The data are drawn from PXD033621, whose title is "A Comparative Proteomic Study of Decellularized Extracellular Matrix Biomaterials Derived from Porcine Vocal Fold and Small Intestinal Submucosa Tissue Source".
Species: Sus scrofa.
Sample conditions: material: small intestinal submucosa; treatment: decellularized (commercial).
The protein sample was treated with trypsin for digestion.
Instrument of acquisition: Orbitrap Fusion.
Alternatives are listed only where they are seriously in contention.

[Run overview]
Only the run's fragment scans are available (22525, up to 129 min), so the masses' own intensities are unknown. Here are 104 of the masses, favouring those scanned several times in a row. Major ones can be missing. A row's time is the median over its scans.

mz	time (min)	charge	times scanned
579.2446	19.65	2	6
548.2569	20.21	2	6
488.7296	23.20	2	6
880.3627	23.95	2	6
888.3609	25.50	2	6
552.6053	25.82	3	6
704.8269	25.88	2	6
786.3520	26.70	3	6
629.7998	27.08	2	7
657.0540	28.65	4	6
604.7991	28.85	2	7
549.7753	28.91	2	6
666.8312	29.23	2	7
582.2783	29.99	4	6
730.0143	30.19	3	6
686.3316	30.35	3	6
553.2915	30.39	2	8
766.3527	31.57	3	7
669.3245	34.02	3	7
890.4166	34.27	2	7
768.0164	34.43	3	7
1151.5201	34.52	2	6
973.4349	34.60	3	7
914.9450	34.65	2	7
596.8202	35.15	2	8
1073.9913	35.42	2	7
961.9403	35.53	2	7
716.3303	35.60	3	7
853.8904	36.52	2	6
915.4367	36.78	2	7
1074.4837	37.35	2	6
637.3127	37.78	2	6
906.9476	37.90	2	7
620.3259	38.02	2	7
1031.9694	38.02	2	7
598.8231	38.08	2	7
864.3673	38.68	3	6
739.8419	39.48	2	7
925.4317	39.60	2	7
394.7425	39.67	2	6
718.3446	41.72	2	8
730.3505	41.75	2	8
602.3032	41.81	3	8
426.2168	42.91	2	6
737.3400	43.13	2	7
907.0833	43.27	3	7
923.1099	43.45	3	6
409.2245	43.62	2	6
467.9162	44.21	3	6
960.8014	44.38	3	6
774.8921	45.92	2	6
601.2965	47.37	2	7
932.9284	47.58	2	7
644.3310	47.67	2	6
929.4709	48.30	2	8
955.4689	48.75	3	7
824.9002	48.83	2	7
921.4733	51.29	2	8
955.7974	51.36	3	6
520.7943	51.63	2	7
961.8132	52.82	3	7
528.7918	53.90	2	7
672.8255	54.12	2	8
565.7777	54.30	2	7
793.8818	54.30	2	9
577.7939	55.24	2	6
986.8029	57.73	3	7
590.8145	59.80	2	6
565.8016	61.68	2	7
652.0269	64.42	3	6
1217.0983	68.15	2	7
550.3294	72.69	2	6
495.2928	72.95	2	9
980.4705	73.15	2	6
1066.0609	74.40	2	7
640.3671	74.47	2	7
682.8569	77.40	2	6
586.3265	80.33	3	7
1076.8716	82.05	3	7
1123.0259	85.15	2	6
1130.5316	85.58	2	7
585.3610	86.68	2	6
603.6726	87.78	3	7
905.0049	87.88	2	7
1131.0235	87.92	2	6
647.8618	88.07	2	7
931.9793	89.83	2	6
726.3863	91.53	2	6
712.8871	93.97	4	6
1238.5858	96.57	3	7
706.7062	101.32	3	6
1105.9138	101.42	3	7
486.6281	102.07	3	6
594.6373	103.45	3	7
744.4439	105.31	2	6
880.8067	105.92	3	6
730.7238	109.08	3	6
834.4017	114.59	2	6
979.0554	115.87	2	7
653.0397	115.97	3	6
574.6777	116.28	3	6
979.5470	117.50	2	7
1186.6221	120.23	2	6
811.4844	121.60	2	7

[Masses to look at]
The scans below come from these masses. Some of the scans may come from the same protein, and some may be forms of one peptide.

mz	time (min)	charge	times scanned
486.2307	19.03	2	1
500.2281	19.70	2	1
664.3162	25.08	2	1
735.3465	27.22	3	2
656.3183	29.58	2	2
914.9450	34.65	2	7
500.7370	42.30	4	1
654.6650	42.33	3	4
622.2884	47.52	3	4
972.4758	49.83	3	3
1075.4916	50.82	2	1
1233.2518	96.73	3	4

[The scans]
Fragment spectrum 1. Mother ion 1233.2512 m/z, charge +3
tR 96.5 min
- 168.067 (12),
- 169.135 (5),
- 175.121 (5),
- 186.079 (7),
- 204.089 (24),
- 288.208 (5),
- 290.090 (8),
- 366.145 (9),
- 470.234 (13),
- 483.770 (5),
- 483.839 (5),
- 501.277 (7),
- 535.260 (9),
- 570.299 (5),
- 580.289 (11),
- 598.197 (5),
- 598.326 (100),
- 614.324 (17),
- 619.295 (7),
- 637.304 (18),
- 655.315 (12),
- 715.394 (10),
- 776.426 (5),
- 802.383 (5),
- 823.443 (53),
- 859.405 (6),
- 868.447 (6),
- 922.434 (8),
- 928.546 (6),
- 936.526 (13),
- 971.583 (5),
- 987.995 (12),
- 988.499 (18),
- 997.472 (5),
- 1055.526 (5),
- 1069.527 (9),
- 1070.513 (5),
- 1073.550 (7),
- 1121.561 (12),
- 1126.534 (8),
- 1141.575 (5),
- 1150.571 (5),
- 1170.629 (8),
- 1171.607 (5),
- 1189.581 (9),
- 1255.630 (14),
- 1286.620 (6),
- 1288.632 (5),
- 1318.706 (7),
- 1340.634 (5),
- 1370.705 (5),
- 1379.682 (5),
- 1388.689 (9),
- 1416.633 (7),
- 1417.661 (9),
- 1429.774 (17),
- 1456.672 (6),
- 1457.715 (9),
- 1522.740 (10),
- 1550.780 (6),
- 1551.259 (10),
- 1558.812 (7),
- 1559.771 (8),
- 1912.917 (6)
Peak assignments: [(501.277, "y4"), (598.326, "y5 +P"), (823.443, "y7 +PQ"), (936.526, "y8 +L"), (1170.629, "y10 +SF"), (987.995, "y18++"), (1121.561, "y21++ +P[Oxidation]PG"), (1388.689, "y27++"), (1550.780, "y31++"), (655.315, "b8"), (922.434, "b11 +P[Oxidation]PG"), (1189.581, "b14 +PP[Oxidation]G"), (1286.620, "b15 +P"), (1456.672, "b17 +P[Oxidation]G"), (1141.575, "y22-NH3++"), (1379.682, "y27-H2O++"), (580.289, "b7-H2O"), (637.304, "b8-H2O"), (535.260, "internal-P[Oxidation]PGPP[Oxidation]G"), (988.499, "y18++ isotope")]
Putative peptide: TGDAGPVGP[Oxidation]PGPP[Oxidation]GPP[Oxidation]GP[Oxidation]PGPPSGGFDFSFLPQPPQEK, 20%; else TGDAGPVGPP[Oxidation]GPPGP[Oxidation]P[Oxidation]GP[Oxidation]PGPPSGGFDFSFLPQPPQEK, 5%; else TGDAGPVGP[Oxidation]PGPPGP[Oxidation]P[Oxidation]GPP[Oxidation]GPPSGGFDFSFLPQPPQEK, 5%; else another sequence or form, 70%
Positional isomers that this scan does not fully resolve.
Source protein: Collagen type I alpha 1 chain (COL1A1, A0A8D1NJM6), if the peptide is right

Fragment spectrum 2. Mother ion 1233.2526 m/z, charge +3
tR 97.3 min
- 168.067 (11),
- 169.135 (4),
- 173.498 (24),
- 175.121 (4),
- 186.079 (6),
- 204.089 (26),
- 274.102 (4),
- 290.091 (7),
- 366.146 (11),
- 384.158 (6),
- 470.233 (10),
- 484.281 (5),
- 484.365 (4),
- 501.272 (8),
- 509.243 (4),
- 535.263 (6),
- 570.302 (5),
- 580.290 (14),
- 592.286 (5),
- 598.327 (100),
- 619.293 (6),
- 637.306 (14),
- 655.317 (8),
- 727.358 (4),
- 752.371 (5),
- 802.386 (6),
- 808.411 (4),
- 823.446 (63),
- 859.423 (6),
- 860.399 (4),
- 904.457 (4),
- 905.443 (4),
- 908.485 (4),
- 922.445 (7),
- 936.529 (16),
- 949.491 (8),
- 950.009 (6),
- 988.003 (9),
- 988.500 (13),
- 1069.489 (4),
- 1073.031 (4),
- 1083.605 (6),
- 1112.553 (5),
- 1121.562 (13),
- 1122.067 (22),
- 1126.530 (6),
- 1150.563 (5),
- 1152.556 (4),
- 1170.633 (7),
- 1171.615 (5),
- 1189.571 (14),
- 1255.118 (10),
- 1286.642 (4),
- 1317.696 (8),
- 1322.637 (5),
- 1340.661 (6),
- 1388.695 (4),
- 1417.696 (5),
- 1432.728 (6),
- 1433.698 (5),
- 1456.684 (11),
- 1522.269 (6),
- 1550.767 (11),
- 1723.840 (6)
Peak assignments: [(501.272, "y4"), (598.327, "y5 +P"), (823.446, "y7 +PQ"), (936.529, "y8 +L"), (1083.605, "y9 +F"), (1170.633, "y10 +S"), (1317.696, "y11 +F"), (1432.728, "y12 +D"), (988.003, "y18++"), (1073.031, "y20++ +P[Oxidation]G"), (1121.562, "y21++ +P"), (1255.118, "y24++ +PP[Oxidation]G"), (1388.695, "y27++ +PP[Oxidation]G"), (1522.269, "y30++ +PP[Oxidation]G"), (1550.767, "y31++ +G"), (274.102, "b3 +TGD"), (655.317, "b8"), (752.371, "b9 +P"), (922.445, "b11 +P[Oxidation]G"), (1189.571, "b14 +PP[Oxidation]G"), (1286.642, "b15 +P"), (1456.684, "b17 +P[Oxidation]G"), (1723.840, "b20 +PP[Oxidation]G"), (1112.553, "y21-H2O++"), (384.158, "b5-H2O"), (580.290, "b7-H2O"), (637.306, "b8-H2O"), (509.243, "internal-P[Oxidation]GPPSG"), (535.263, "internal-PP[Oxidation]GPP[Oxidation]G"), (988.500, "y18++ isotope"), (1122.067, "y21++ isotope")]
Putative peptide: TGDAGPVGPP[Oxidation]GPP[Oxidation]GPP[Oxidation]GPP[Oxidation]GPPSGGFDFSFLPQPPQEK, 35%; else another sequence or form, 65%
Source protein: Collagen type I alpha 1 chain (COL1A1, A0A8D1NJM6), if the peptide is right

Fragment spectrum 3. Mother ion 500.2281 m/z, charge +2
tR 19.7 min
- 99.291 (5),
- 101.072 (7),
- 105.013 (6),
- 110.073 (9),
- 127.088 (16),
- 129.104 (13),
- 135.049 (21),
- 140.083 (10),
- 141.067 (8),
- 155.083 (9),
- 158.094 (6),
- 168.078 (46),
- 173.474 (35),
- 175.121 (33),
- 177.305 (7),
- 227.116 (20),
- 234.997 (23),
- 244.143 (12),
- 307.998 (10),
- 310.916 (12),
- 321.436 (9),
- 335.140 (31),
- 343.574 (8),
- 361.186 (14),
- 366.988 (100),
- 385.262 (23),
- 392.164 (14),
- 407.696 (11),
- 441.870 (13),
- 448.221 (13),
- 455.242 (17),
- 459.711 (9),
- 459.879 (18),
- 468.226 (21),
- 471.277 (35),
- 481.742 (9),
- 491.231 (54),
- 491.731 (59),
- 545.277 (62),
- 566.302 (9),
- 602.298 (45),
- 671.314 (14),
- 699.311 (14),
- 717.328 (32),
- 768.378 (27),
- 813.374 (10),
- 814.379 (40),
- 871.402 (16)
Peak assignments: [(175.121, "y1 +R"), (361.186, "y3 +GE"), (448.221, "y4 +S"), (545.277, "y5 +P"), (602.298, "y6 +G"), (717.328, "y7 +S[Formyl]"), (814.379, "y8 +P"), (407.696, "y8++"), (871.402, "y9 +G"), (699.311, "y7-H2O"), (168.078, "b2-H2O"), (101.072, "a1"), (158.094, "a2"), (491.231, "prec-H2O++"), (491.731, "prec-H2O++ isotope")]
Putative peptide: QGPS[Formyl]GPSGER, 90%
Source protein: Collagen type I alpha 1 chain (COL1A1, A0A8D1NJM6)

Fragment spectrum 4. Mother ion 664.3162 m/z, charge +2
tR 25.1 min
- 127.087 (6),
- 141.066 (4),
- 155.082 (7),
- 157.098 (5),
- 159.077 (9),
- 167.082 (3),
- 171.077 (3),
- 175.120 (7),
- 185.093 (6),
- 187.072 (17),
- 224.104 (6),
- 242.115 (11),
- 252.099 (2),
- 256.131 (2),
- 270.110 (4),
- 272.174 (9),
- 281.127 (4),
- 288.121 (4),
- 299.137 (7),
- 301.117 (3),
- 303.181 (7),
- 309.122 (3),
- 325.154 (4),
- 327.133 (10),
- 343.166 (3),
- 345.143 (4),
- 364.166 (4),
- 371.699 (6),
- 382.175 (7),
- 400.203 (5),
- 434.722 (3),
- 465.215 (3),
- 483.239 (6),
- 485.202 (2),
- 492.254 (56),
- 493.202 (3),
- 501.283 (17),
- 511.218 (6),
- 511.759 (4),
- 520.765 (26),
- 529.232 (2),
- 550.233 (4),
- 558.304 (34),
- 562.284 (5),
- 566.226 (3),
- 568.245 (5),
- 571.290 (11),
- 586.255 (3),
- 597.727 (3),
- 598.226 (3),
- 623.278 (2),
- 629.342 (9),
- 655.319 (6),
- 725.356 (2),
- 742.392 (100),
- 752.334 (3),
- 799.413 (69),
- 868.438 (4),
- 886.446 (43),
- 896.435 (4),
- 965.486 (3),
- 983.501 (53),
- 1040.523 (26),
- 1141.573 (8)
Peak assignments: [(175.120, "y1 +R"), (303.181, "y3 +GA"), (501.283, "y5 +PT"), (558.304, "y6 +G"), (629.342, "y7 +A"), (742.392, "y8 +P[Oxidation]"), (371.699, "y8++"), (799.413, "y9 +G"), (886.446, "y10 +S"), (983.501, "y11 +P"), (492.254, "y11++"), (1040.523, "y12 +G"), (520.765, "y12++"), (1141.573, "y13 +T"), (571.290, "y13++"), (187.072, "b2 +GE"), (288.121, "b3 +T"), (345.143, "b4 +G"), (529.232, "b6 +PS"), (586.255, "b7 +G"), (868.438, "y10-H2O"), (434.722, "y10-H2O++"), (965.486, "y11-H2O"), (511.759, "y12-H2O++"), (562.284, "y13-H2O++"), (270.110, "b3-H2O"), (327.133, "b4-H2O"), (511.218, "b6-H2O"), (568.245, "b7-H2O"), (752.334, "b9-H2O"), (159.077, "a2"), (655.319, "prec-H2O++"), (127.087, "internal-GP-CO"), (155.082, "internal-GP"), (157.098, "internal-PS-CO"), (167.082, "internal-PS-H2O"), (171.077, "internal-GP[Oxidation]"), (185.093, "internal-PS"), (224.104, "internal-GPS-H2O"), (242.115, "internal-GPS"), (256.131, "internal-TGP"), (299.137, "internal-GPSG"), (343.166, "internal-TGPS")]
Putative peptide: GETGPSGP[Oxidation]AGPTGAR, 90%
Source protein: Collagen type I alpha 1 chain (COL1A1, A0A8D1NJM6)

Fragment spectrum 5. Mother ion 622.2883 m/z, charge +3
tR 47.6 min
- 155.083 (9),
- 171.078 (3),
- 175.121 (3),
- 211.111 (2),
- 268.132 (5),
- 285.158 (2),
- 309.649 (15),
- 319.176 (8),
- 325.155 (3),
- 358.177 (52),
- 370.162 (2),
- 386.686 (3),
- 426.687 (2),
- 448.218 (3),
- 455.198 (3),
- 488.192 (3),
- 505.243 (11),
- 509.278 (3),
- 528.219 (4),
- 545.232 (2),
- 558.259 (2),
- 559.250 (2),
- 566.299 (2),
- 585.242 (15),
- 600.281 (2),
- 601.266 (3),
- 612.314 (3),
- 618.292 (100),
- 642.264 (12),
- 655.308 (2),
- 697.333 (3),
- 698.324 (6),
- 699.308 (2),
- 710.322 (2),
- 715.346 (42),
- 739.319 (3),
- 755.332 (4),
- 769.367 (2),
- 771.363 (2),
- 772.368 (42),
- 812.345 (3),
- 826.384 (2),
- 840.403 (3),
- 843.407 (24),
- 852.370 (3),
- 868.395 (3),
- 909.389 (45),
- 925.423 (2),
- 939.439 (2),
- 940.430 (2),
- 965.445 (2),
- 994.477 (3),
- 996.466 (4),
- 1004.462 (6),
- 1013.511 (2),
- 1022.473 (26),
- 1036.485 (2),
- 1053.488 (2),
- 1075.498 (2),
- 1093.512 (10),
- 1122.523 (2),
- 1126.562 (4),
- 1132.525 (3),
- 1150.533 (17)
Peak assignments: [(175.121, "y1 +R"), (319.176, "y3 +SG"), (448.218, "y4 +E"), (505.243, "y5 +G"), (618.292, "y6 +P[Oxidation]"), (309.649, "y6++"), (715.346, "y7 +P"), (358.177, "y7++"), (772.368, "y8 +G"), (386.686, "y8++"), (843.407, "y9 +A"), (1013.511, "y11 +GL"), (1126.562, "y12 +P[Oxidation]"), (612.314, "y13++ +P"), (155.083, "b2 +GP"), (268.132, "b3 +P[Oxidation]"), (325.155, "b4 +G"), (585.242, "b6 +P[Oxidation]M[Oxidation]"), (642.264, "b7 +G"), (739.319, "b8 +P"), (852.370, "b9 +P[Oxidation]"), (909.389, "b10 +G"), (1022.473, "b11 +L"), (1093.512, "b12 +A"), (1150.533, "b13 +G"), (600.281, "y6-H2O"), (601.266, "y6-NH3"), (697.333, "y7-H2O"), (698.324, "y7-NH3"), (826.384, "y9-NH3"), (1004.462, "b11-H2O"), (1075.498, "b12-H2O"), (1132.525, "b13-H2O"), (994.477, "a11"), (171.078, "internal-P[Oxidation]G"), (211.111, "internal-PP[Oxidation]"), (509.278, "internal-PP[Oxidation]GLAG"), (528.219, "internal-PP[Oxidation]GP[Oxidation]M[Oxidation]")]
Putative peptide: GPP[Oxidation]GP[Oxidation]M[Oxidation]GPP[Oxidation]GLAGPP[Oxidation]GESGR, 70%; else another sequence or form, 30%
Source protein: Collagen type I alpha 1 chain (COL1A1, A0A8D1NJM6), if the peptide is right

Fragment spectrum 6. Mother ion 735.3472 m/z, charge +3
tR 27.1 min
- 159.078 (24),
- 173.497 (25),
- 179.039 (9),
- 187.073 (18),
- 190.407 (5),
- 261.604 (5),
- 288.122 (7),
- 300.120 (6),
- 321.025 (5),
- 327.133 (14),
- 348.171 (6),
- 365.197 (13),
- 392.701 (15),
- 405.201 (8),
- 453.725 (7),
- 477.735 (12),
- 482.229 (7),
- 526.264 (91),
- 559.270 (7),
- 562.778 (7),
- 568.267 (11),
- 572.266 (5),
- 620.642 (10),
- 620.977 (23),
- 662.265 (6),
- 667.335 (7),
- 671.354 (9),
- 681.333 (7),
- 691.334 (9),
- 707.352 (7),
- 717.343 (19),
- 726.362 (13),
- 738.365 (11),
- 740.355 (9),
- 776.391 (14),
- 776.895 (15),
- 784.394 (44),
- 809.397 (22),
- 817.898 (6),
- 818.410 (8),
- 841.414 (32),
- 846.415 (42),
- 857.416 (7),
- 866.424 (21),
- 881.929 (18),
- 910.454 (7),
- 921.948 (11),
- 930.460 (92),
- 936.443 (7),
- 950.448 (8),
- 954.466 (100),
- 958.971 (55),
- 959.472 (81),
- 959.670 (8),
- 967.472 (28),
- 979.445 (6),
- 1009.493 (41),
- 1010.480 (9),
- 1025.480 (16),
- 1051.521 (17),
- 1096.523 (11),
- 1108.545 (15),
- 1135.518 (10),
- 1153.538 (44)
Peak assignments: [(784.394, "y8"), (392.701, "y8++"), (841.414, "y9 +G"), (954.466, "y10 +P[Oxidation]"), (477.735, "y10++"), (1051.521, "y11 +P"), (526.264, "y11++"), (1108.545, "y12 +G"), (817.898, "y17++"), (846.415, "y18++ +G"), (881.929, "y19++ +A"), (930.460, "y20++ +P"), (958.971, "y21++ +G"), (1009.493, "y22++ +T"), (187.073, "b2 +GE"), (288.122, "b3 +T"), (726.362, "b8"), (1025.480, "b11 +P[Oxidation]GE"), (1096.523, "b12 +A"), (1153.538, "b13 +G"), (936.443, "b21++"), (809.397, "y17-NH3++"), (921.948, "y20-NH3++"), (950.448, "y21-NH3++"), (327.133, "b4-H2O"), (1135.518, "b13-H2O"), (568.267, "b13-H2O++"), (159.078, "a2"), (959.472, "y21++ isotope")]
Putative peptide: GETGPAGRP[Oxidation]GEAGPP[Oxidation]GP[Oxidation]P[Oxidation]GPAGEK, 55%; else GETGPAGRP[Oxidation]GEAGPP[Oxidation]GPP[Oxidation]GP[Oxidation]AGEK, 10%; else another sequence or form, 35%
Positional isomers that this scan does not fully resolve.
Source protein: Collagen type I alpha 1 chain (COL1A1, A0A8D1NJM6), if the peptide is right

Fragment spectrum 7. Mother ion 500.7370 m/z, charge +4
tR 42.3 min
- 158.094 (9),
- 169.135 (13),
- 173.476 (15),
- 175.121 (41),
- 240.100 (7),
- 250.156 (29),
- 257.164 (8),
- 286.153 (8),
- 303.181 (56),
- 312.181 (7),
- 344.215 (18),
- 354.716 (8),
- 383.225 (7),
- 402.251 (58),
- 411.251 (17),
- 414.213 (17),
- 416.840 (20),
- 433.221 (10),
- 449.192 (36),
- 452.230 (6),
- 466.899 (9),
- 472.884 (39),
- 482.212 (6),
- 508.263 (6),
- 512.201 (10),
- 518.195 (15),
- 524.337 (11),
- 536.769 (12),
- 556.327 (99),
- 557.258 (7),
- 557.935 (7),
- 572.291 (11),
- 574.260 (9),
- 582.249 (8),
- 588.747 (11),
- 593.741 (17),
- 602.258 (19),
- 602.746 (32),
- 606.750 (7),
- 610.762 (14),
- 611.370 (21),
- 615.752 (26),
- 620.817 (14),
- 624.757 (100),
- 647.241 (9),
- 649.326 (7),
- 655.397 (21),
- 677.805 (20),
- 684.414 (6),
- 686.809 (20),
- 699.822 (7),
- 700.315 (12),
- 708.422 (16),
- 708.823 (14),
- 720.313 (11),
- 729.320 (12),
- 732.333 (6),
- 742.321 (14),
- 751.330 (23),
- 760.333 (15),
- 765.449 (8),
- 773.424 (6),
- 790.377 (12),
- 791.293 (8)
Peak assignments: none
Putative peptide: not identified

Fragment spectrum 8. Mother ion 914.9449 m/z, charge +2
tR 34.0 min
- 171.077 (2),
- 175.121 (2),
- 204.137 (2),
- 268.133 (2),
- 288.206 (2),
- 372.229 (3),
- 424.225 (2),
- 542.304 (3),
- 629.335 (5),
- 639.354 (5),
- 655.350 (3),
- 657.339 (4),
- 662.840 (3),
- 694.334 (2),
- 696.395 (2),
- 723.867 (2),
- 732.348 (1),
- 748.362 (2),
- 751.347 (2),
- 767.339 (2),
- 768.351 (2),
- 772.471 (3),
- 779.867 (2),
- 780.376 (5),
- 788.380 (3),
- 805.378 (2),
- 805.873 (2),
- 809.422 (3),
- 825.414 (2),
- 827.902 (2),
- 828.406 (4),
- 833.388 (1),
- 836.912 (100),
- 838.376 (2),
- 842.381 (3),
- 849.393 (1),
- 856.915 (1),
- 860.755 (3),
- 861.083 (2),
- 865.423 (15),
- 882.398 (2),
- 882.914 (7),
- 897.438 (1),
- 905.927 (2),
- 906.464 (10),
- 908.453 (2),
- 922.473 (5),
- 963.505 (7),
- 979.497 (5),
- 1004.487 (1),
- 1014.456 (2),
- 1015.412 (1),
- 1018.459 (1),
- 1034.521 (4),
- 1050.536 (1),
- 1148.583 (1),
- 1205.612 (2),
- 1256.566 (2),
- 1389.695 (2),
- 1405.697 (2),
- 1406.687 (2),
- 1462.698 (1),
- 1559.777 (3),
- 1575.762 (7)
Peak assignments: [(204.137, "y2 +GK"), (372.229, "y4 +PA"), (542.304, "y6 +P[Oxidation]G"), (639.354, "y7 +P"), (809.422, "y9 +P[Oxidation]G"), (922.473, "y10 +P[Oxidation]"), (979.497, "y11 +G"), (1050.536, "y12 +A"), (1405.697, "y16"), (1575.762, "y18 +P[Oxidation]G"), (788.380, "y18++"), (836.912, "y19++ +P"), (865.423, "y20++ +G"), (424.225, "b5"), (779.867, "y18-NH3++"), (827.902, "y19-H2O++"), (828.406, "y19-NH3++"), (856.915, "y20-NH3++"), (833.388, "b10-NH3"), (171.077, "internal-P[Oxidation]G"), (268.133, "internal-GPP[Oxidation]")]
Putative peptide: VGPP[Oxidation]GPSGNAGP[Oxidation]P[Oxidation]GPP[Oxidation]GPAGK, 45%; else VGPP[Oxidation]GPSGNAGPP[Oxidation]GP[Oxidation]P[Oxidation]GPAGK, 25%; else another sequence or form, 30%
Positional isomers that this scan does not fully resolve.
Source protein: Collagen type I alpha 1 chain (COL1A1, A0A8D1NJM6), if the peptide is right

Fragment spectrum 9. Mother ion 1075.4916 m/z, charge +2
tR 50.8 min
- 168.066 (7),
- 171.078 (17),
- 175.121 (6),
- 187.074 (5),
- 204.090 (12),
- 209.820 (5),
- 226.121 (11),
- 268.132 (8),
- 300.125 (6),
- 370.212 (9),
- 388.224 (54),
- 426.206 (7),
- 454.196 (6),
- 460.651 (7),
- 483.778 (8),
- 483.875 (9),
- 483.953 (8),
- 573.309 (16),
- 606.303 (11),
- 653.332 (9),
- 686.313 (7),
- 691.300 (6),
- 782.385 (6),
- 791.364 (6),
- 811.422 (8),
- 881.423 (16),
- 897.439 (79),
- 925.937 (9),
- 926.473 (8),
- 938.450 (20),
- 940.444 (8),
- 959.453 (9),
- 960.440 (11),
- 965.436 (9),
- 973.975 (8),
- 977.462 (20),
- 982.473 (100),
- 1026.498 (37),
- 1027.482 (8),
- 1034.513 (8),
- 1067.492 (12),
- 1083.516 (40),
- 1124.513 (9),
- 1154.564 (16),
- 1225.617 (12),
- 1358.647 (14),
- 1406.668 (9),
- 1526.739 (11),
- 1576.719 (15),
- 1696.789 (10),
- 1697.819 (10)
Peak assignments: [(388.224, "y4"), (573.309, "y6 +GQ"), (1026.498, "y11"), (1083.516, "y12 +G"), (1154.564, "y13 +A"), (1358.647, "y15 +GF"), (1526.739, "y17 +PA"), (1696.789, "y19 +P[Oxidation]G"), (897.439, "y20++ +P"), (925.937, "y21++ +G"), (982.473, "y22++ +P[Oxidation]"), (187.074, "b2 +GE"), (300.125, "b3 +P[Oxidation]"), (454.196, "b5 +GP"), (1067.492, "b12"), (1124.513, "b13 +G"), (370.212, "y4-H2O"), (973.975, "y22-NH3++"), (426.206, "a5"), (171.078, "internal-P[Oxidation]G"), (226.121, "internal-GPA"), (268.132, "internal-P[Oxidation]GP")]
Putative peptide: GEP[Oxidation]GPP[Oxidation]GPAGFAGPP[Oxidation]GADGQP[Oxidation]GAK, 35%; else another sequence or form, 65%
Source protein: Collagen type I alpha 1 chain (COL1A1, A0A8D1NJM6), if the peptide is right

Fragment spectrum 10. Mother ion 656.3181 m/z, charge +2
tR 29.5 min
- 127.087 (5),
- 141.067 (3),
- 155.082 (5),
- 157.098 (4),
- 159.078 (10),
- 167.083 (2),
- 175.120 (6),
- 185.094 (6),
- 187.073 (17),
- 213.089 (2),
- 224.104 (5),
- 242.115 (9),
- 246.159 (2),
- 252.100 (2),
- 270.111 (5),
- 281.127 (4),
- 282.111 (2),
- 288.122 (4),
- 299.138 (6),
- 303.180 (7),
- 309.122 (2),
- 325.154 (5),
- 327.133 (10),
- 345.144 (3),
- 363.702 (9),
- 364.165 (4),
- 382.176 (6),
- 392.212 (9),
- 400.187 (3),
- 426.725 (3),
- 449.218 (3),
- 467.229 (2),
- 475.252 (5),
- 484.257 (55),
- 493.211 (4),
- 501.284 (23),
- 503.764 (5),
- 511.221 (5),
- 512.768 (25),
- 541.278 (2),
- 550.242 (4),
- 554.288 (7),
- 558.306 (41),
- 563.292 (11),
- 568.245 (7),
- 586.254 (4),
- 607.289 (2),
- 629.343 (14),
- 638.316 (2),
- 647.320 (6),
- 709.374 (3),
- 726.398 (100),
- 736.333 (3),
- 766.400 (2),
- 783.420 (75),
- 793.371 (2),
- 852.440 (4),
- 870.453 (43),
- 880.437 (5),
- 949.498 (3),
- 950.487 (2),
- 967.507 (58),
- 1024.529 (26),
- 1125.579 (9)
Against scan 4, this peptide measures about 16.00 Da lighter. Shared peaks include scan 4's b3, b4, b7, y1, y3, y5, y6 and y7. Shifted by that mass, divided by the ion's charge: scan 4's y8 to 726.398, y8++ to 363.702, y9 to 783.420, y10 to 870.453, y11 to 967.507.
Peak assignments: [(175.120, "y1 +R"), (246.159, "y2 +A"), (303.180, "y3 +G"), (501.284, "y5 +PT"), (558.306, "y6 +G"), (629.343, "y7 +A"), (726.398, "y8 +P"), (363.702, "y8++"), (783.420, "y9 +G"), (392.212, "y9++"), (870.453, "y10 +S"), (967.507, "y11 +P"), (484.257, "y11++"), (1024.529, "y12 +G"), (512.768, "y12++"), (1125.579, "y13 +T"), (563.292, "y13++"), (187.073, "b2 +GE"), (288.122, "b3 +T"), (345.144, "b4 +G"), (586.254, "b7 +PSG"), (541.278, "y6-NH3"), (709.374, "y8-NH3"), (766.400, "y9-NH3"), (852.440, "y10-H2O"), (426.725, "y10-H2O++"), (949.498, "y11-H2O"), (950.487, "y11-NH3"), (475.252, "y11-H2O++"), (503.764, "y12-H2O++"), (554.288, "y13-H2O++"), (270.111, "b3-H2O"), (327.133, "b4-H2O"), (511.221, "b6-H2O"), (568.245, "b7-H2O"), (736.333, "b9-H2O"), (159.078, "a2"), (647.320, "prec-H2O++"), (127.087, "internal-GP-CO"), (155.082, "internal-GP"), (157.098, "internal-PS-CO"), (167.083, "internal-PS-H2O"), (185.094, "internal-PS"), (224.104, "internal-GPS-H2O"), (242.115, "internal-GPS"), (299.138, "internal-GPSG"), (467.229, "internal-PSGPAG")]
Putative peptide: GETGPSGPAGPTGAR, 99%
Source protein: Collagen type I alpha 1 chain (COL1A1, A0A8D1NJM6)

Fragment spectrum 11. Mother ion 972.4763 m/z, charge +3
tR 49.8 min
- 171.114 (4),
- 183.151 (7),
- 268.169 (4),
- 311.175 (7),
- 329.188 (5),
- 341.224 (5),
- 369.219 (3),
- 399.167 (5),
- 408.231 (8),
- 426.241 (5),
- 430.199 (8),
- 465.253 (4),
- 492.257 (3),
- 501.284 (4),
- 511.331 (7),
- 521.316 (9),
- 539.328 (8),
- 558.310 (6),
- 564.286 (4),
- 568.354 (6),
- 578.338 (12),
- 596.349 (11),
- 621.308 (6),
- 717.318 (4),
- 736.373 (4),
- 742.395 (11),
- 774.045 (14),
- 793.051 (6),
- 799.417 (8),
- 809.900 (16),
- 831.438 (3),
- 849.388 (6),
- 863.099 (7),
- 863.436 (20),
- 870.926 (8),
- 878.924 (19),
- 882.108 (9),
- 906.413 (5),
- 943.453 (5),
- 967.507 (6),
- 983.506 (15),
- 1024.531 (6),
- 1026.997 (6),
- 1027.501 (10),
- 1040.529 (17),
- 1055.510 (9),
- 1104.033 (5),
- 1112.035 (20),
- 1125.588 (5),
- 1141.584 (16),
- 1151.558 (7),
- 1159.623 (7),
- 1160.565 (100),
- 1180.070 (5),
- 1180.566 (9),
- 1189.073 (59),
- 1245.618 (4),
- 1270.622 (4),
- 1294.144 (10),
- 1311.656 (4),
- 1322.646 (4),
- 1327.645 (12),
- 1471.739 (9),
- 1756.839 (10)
Compared with scan 4, the neutral mass is about 1587.79 Da heavier. Recurring here: scan 4's y5, y6, y8, y9, y11, y11++, y12 and y13.
Peak assignments: [(501.284, "y5"), (558.310, "y6 +G"), (742.395, "y8 +P[Oxidation]A"), (799.417, "y9 +G"), (983.506, "y11 +PS"), (492.257, "y11++"), (1040.529, "y12 +G"), (1141.584, "y13 +T"), (1270.622, "y14 +E"), (1327.645, "y15 +G"), (870.926, "y19++"), (1026.997, "y23++"), (1055.510, "y24++ +G"), (1112.035, "y25++ +P[Oxidation]"), (1160.565, "y26++ +P"), (1189.073, "y27++ +G"), (1245.618, "y28++ +I"), (1294.144, "y29++ +P"), (1322.646, "y30++ +G"), (882.108, "y30+++"), (171.114, "b2 +GL"), (329.188, "b4 +TG"), (426.241, "b5 +P"), (539.328, "b6 +I"), (596.349, "b7 +G"), (1151.558, "y26-H2O++"), (1180.070, "y27-H2O++"), (1180.566, "y27-NH3++"), (311.175, "b4-H2O"), (408.231, "b5-H2O"), (521.316, "b6-H2O"), (578.338, "b7-H2O"), (511.331, "a6"), (568.354, "a7"), (268.169, "internal-GPI"), (369.219, "internal-LTGP"), (430.199, "internal-DKGE"), (1027.501, "y23++ isotope")]
Putative peptide: GLTGPIGPP[Oxidation]GP[Oxidation]AGAP[Oxidation]GDKGETGPSGP[Oxidation]AGPTGAR, 70%; else another sequence or form, 30%
Source protein: Collagen type I alpha 1 chain (COL1A1, A0A8D1NJM6), if the peptide is right

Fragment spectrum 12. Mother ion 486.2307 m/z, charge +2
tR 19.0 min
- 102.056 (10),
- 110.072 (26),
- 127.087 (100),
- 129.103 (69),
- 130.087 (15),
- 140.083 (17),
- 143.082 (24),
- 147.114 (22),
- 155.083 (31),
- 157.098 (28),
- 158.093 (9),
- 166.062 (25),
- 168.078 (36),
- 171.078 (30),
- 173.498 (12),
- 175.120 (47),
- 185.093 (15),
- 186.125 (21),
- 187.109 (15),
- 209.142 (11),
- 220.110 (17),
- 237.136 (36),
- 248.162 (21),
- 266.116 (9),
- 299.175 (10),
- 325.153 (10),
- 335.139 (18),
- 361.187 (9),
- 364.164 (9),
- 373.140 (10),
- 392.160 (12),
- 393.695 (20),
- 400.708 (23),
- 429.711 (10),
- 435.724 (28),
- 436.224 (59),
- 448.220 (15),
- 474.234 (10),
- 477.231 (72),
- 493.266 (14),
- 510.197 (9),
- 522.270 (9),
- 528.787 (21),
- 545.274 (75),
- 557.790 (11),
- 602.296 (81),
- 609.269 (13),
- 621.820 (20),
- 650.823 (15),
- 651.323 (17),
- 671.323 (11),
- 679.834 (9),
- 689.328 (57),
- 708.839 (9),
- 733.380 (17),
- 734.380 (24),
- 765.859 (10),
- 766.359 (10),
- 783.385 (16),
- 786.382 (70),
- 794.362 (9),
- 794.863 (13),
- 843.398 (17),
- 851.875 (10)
Compared with scan 3, the neutral mass is about 27.99 Da lighter. The peaks in common include scan 3's y1, y3, y4, y5 and y6. Shifted by that mass, divided by the ion's charge: that scan's y7 to 689.328, y8 to 786.382, y8++ to 393.695, y9 to 843.398.
Peak assignments: [(175.120, "y1 +R"), (361.187, "y3 +GE"), (448.220, "y4 +S"), (545.274, "y5 +P"), (602.296, "y6 +G"), (689.328, "y7 +S"), (786.382, "y8 +P"), (393.695, "y8++"), (843.398, "y9 +G"), (671.323, "y7-H2O"), (168.078, "b2-H2O"), (266.116, "b3-NH3"), (158.093, "a2"), (477.231, "prec-H2O++"), (102.056, "imm. E")]
Putative peptide: QGPSGPSGER, 99%
Source protein: Collagen type I alpha 1 chain (COL1A1, A0A8D1NJM6)

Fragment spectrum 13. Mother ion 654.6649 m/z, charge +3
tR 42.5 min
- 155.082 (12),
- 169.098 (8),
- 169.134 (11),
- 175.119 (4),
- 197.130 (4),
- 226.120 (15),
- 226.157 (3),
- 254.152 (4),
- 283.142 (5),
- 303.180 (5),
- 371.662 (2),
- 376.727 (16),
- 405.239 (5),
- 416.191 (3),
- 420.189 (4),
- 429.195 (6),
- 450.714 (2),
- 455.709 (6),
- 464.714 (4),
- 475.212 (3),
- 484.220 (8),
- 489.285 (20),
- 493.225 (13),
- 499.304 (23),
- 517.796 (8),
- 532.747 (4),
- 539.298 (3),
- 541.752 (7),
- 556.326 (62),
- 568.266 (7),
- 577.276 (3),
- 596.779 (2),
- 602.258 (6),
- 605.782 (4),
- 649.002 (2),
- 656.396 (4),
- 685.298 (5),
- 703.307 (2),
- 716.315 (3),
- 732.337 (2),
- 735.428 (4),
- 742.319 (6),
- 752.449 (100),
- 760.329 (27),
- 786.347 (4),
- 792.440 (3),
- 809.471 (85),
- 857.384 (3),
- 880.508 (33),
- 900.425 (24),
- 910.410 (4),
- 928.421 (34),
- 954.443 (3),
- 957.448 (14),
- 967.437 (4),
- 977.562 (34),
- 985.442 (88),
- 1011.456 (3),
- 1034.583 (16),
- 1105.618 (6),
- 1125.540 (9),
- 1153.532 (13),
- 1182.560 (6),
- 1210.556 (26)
Peak assignments: [(175.119, "y1 +R"), (303.180, "y3 +GA"), (499.304, "y5 +PV"), (556.326, "y6 +G"), (752.449, "y8 +PV"), (376.727, "y8++"), (809.471, "y9 +G"), (405.239, "y9++"), (880.508, "y10 +A"), (977.562, "y11 +P"), (489.285, "y11++"), (1034.583, "y12 +G"), (517.796, "y12++"), (1105.618, "y13 +A"), (416.191, "b4"), (602.258, "b6 +GE"), (703.307, "b7 +T"), (760.329, "b8 +G"), (857.384, "b9 +P"), (429.195, "b9++"), (928.421, "b10 +A"), (464.714, "b10++"), (985.442, "b11 +G"), (493.225, "b11++"), (541.752, "b12++ +P"), (1153.532, "b13 +A"), (577.276, "b13++"), (1210.556, "b14 +G"), (605.782, "b14++"), (539.298, "y6-NH3"), (735.428, "y8-NH3"), (792.440, "y9-NH3"), (685.298, "b7-H2O"), (742.319, "b8-H2O"), (371.662, "b8-H2O++"), (420.189, "b9-H2O++"), (910.410, "b10-H2O"), (455.709, "b10-H2O++"), (967.437, "b11-H2O"), (484.220, "b11-H2O++"), (532.747, "b12-H2O++"), (568.266, "b13-H2O++"), (596.779, "b14-H2O++"), (732.337, "a8"), (900.425, "a10"), (957.448, "a11"), (1125.540, "a13"), (1182.560, "a14"), (155.082, "internal-GP"), (169.098, "internal-PA"), (169.134, "internal-PV-CO"), (197.130, "internal-PV"), (226.120, "internal-GPA"), (254.152, "internal-GPV"), (283.142, "internal-GPAG")]
Putative peptide: SGDRGETGPAGPAGPVGPVGAR, 99%
Source protein: Collagen type I alpha 1 chain (COL1A1, A0A8D1NJM6)

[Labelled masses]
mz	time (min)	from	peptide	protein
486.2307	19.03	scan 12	QGPSGPSGER	COL1A1
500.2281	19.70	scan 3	QGPS[Formyl]GPSGER	COL1A1
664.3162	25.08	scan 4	GETGPSGP[Oxidation]AGPTGAR	COL1A1
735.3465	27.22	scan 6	GETGPAGRP[Oxidation]GEAGPP[Oxidation]GP[Oxidation]P[Oxidation]GPAGEK (uncertain)	COL1A1, if the peptide is right
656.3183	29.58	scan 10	GETGPSGPAGPTGAR	COL1A1
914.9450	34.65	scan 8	VGPP[Oxidation]GPSGNAGP[Oxidation]P[Oxidation]GPP[Oxidation]GPAGK (only a guess)	COL1A1, if the peptide is right
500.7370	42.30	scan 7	unlabelled	-
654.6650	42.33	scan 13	SGDRGETGPAGPAGPVGPVGAR	COL1A1
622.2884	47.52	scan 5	GPP[Oxidation]GP[Oxidation]M[Oxidation]GPP[Oxidation]GLAGPP[Oxidation]GESGR (uncertain)	COL1A1, if the peptide is right
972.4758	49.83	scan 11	GLTGPIGPP[Oxidation]GP[Oxidation]AGAP[Oxidation]GDKGETGPSGP[Oxidation]AGPTGAR (uncertain)	COL1A1, if the peptide is right
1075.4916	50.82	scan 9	GEP[Oxidation]GPP[Oxidation]GPAGFAGPP[Oxidation]GADGQP[Oxidation]GAK (only a guess)	COL1A1, if the peptide is right
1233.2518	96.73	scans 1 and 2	TGDAGPVGPP[Oxidation]GPP[Oxidation]GPP[Oxidation]GPP[Oxidation]GPPSGGFDFSFLPQPPQEK (only a guess)	COL1A1, if the peptide is right

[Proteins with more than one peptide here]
- Scans 3, 4, 10, 12 and 13: 3 peptides of Collagen type I alpha 1 chain (COL1A1, A0A8D1NJM6). These scans cover residues 784-798, 987-996 and 1065-1086 of its 1486 residues. Scans 1, 2, 5, 6, 8, 9 and 11 may belong here too.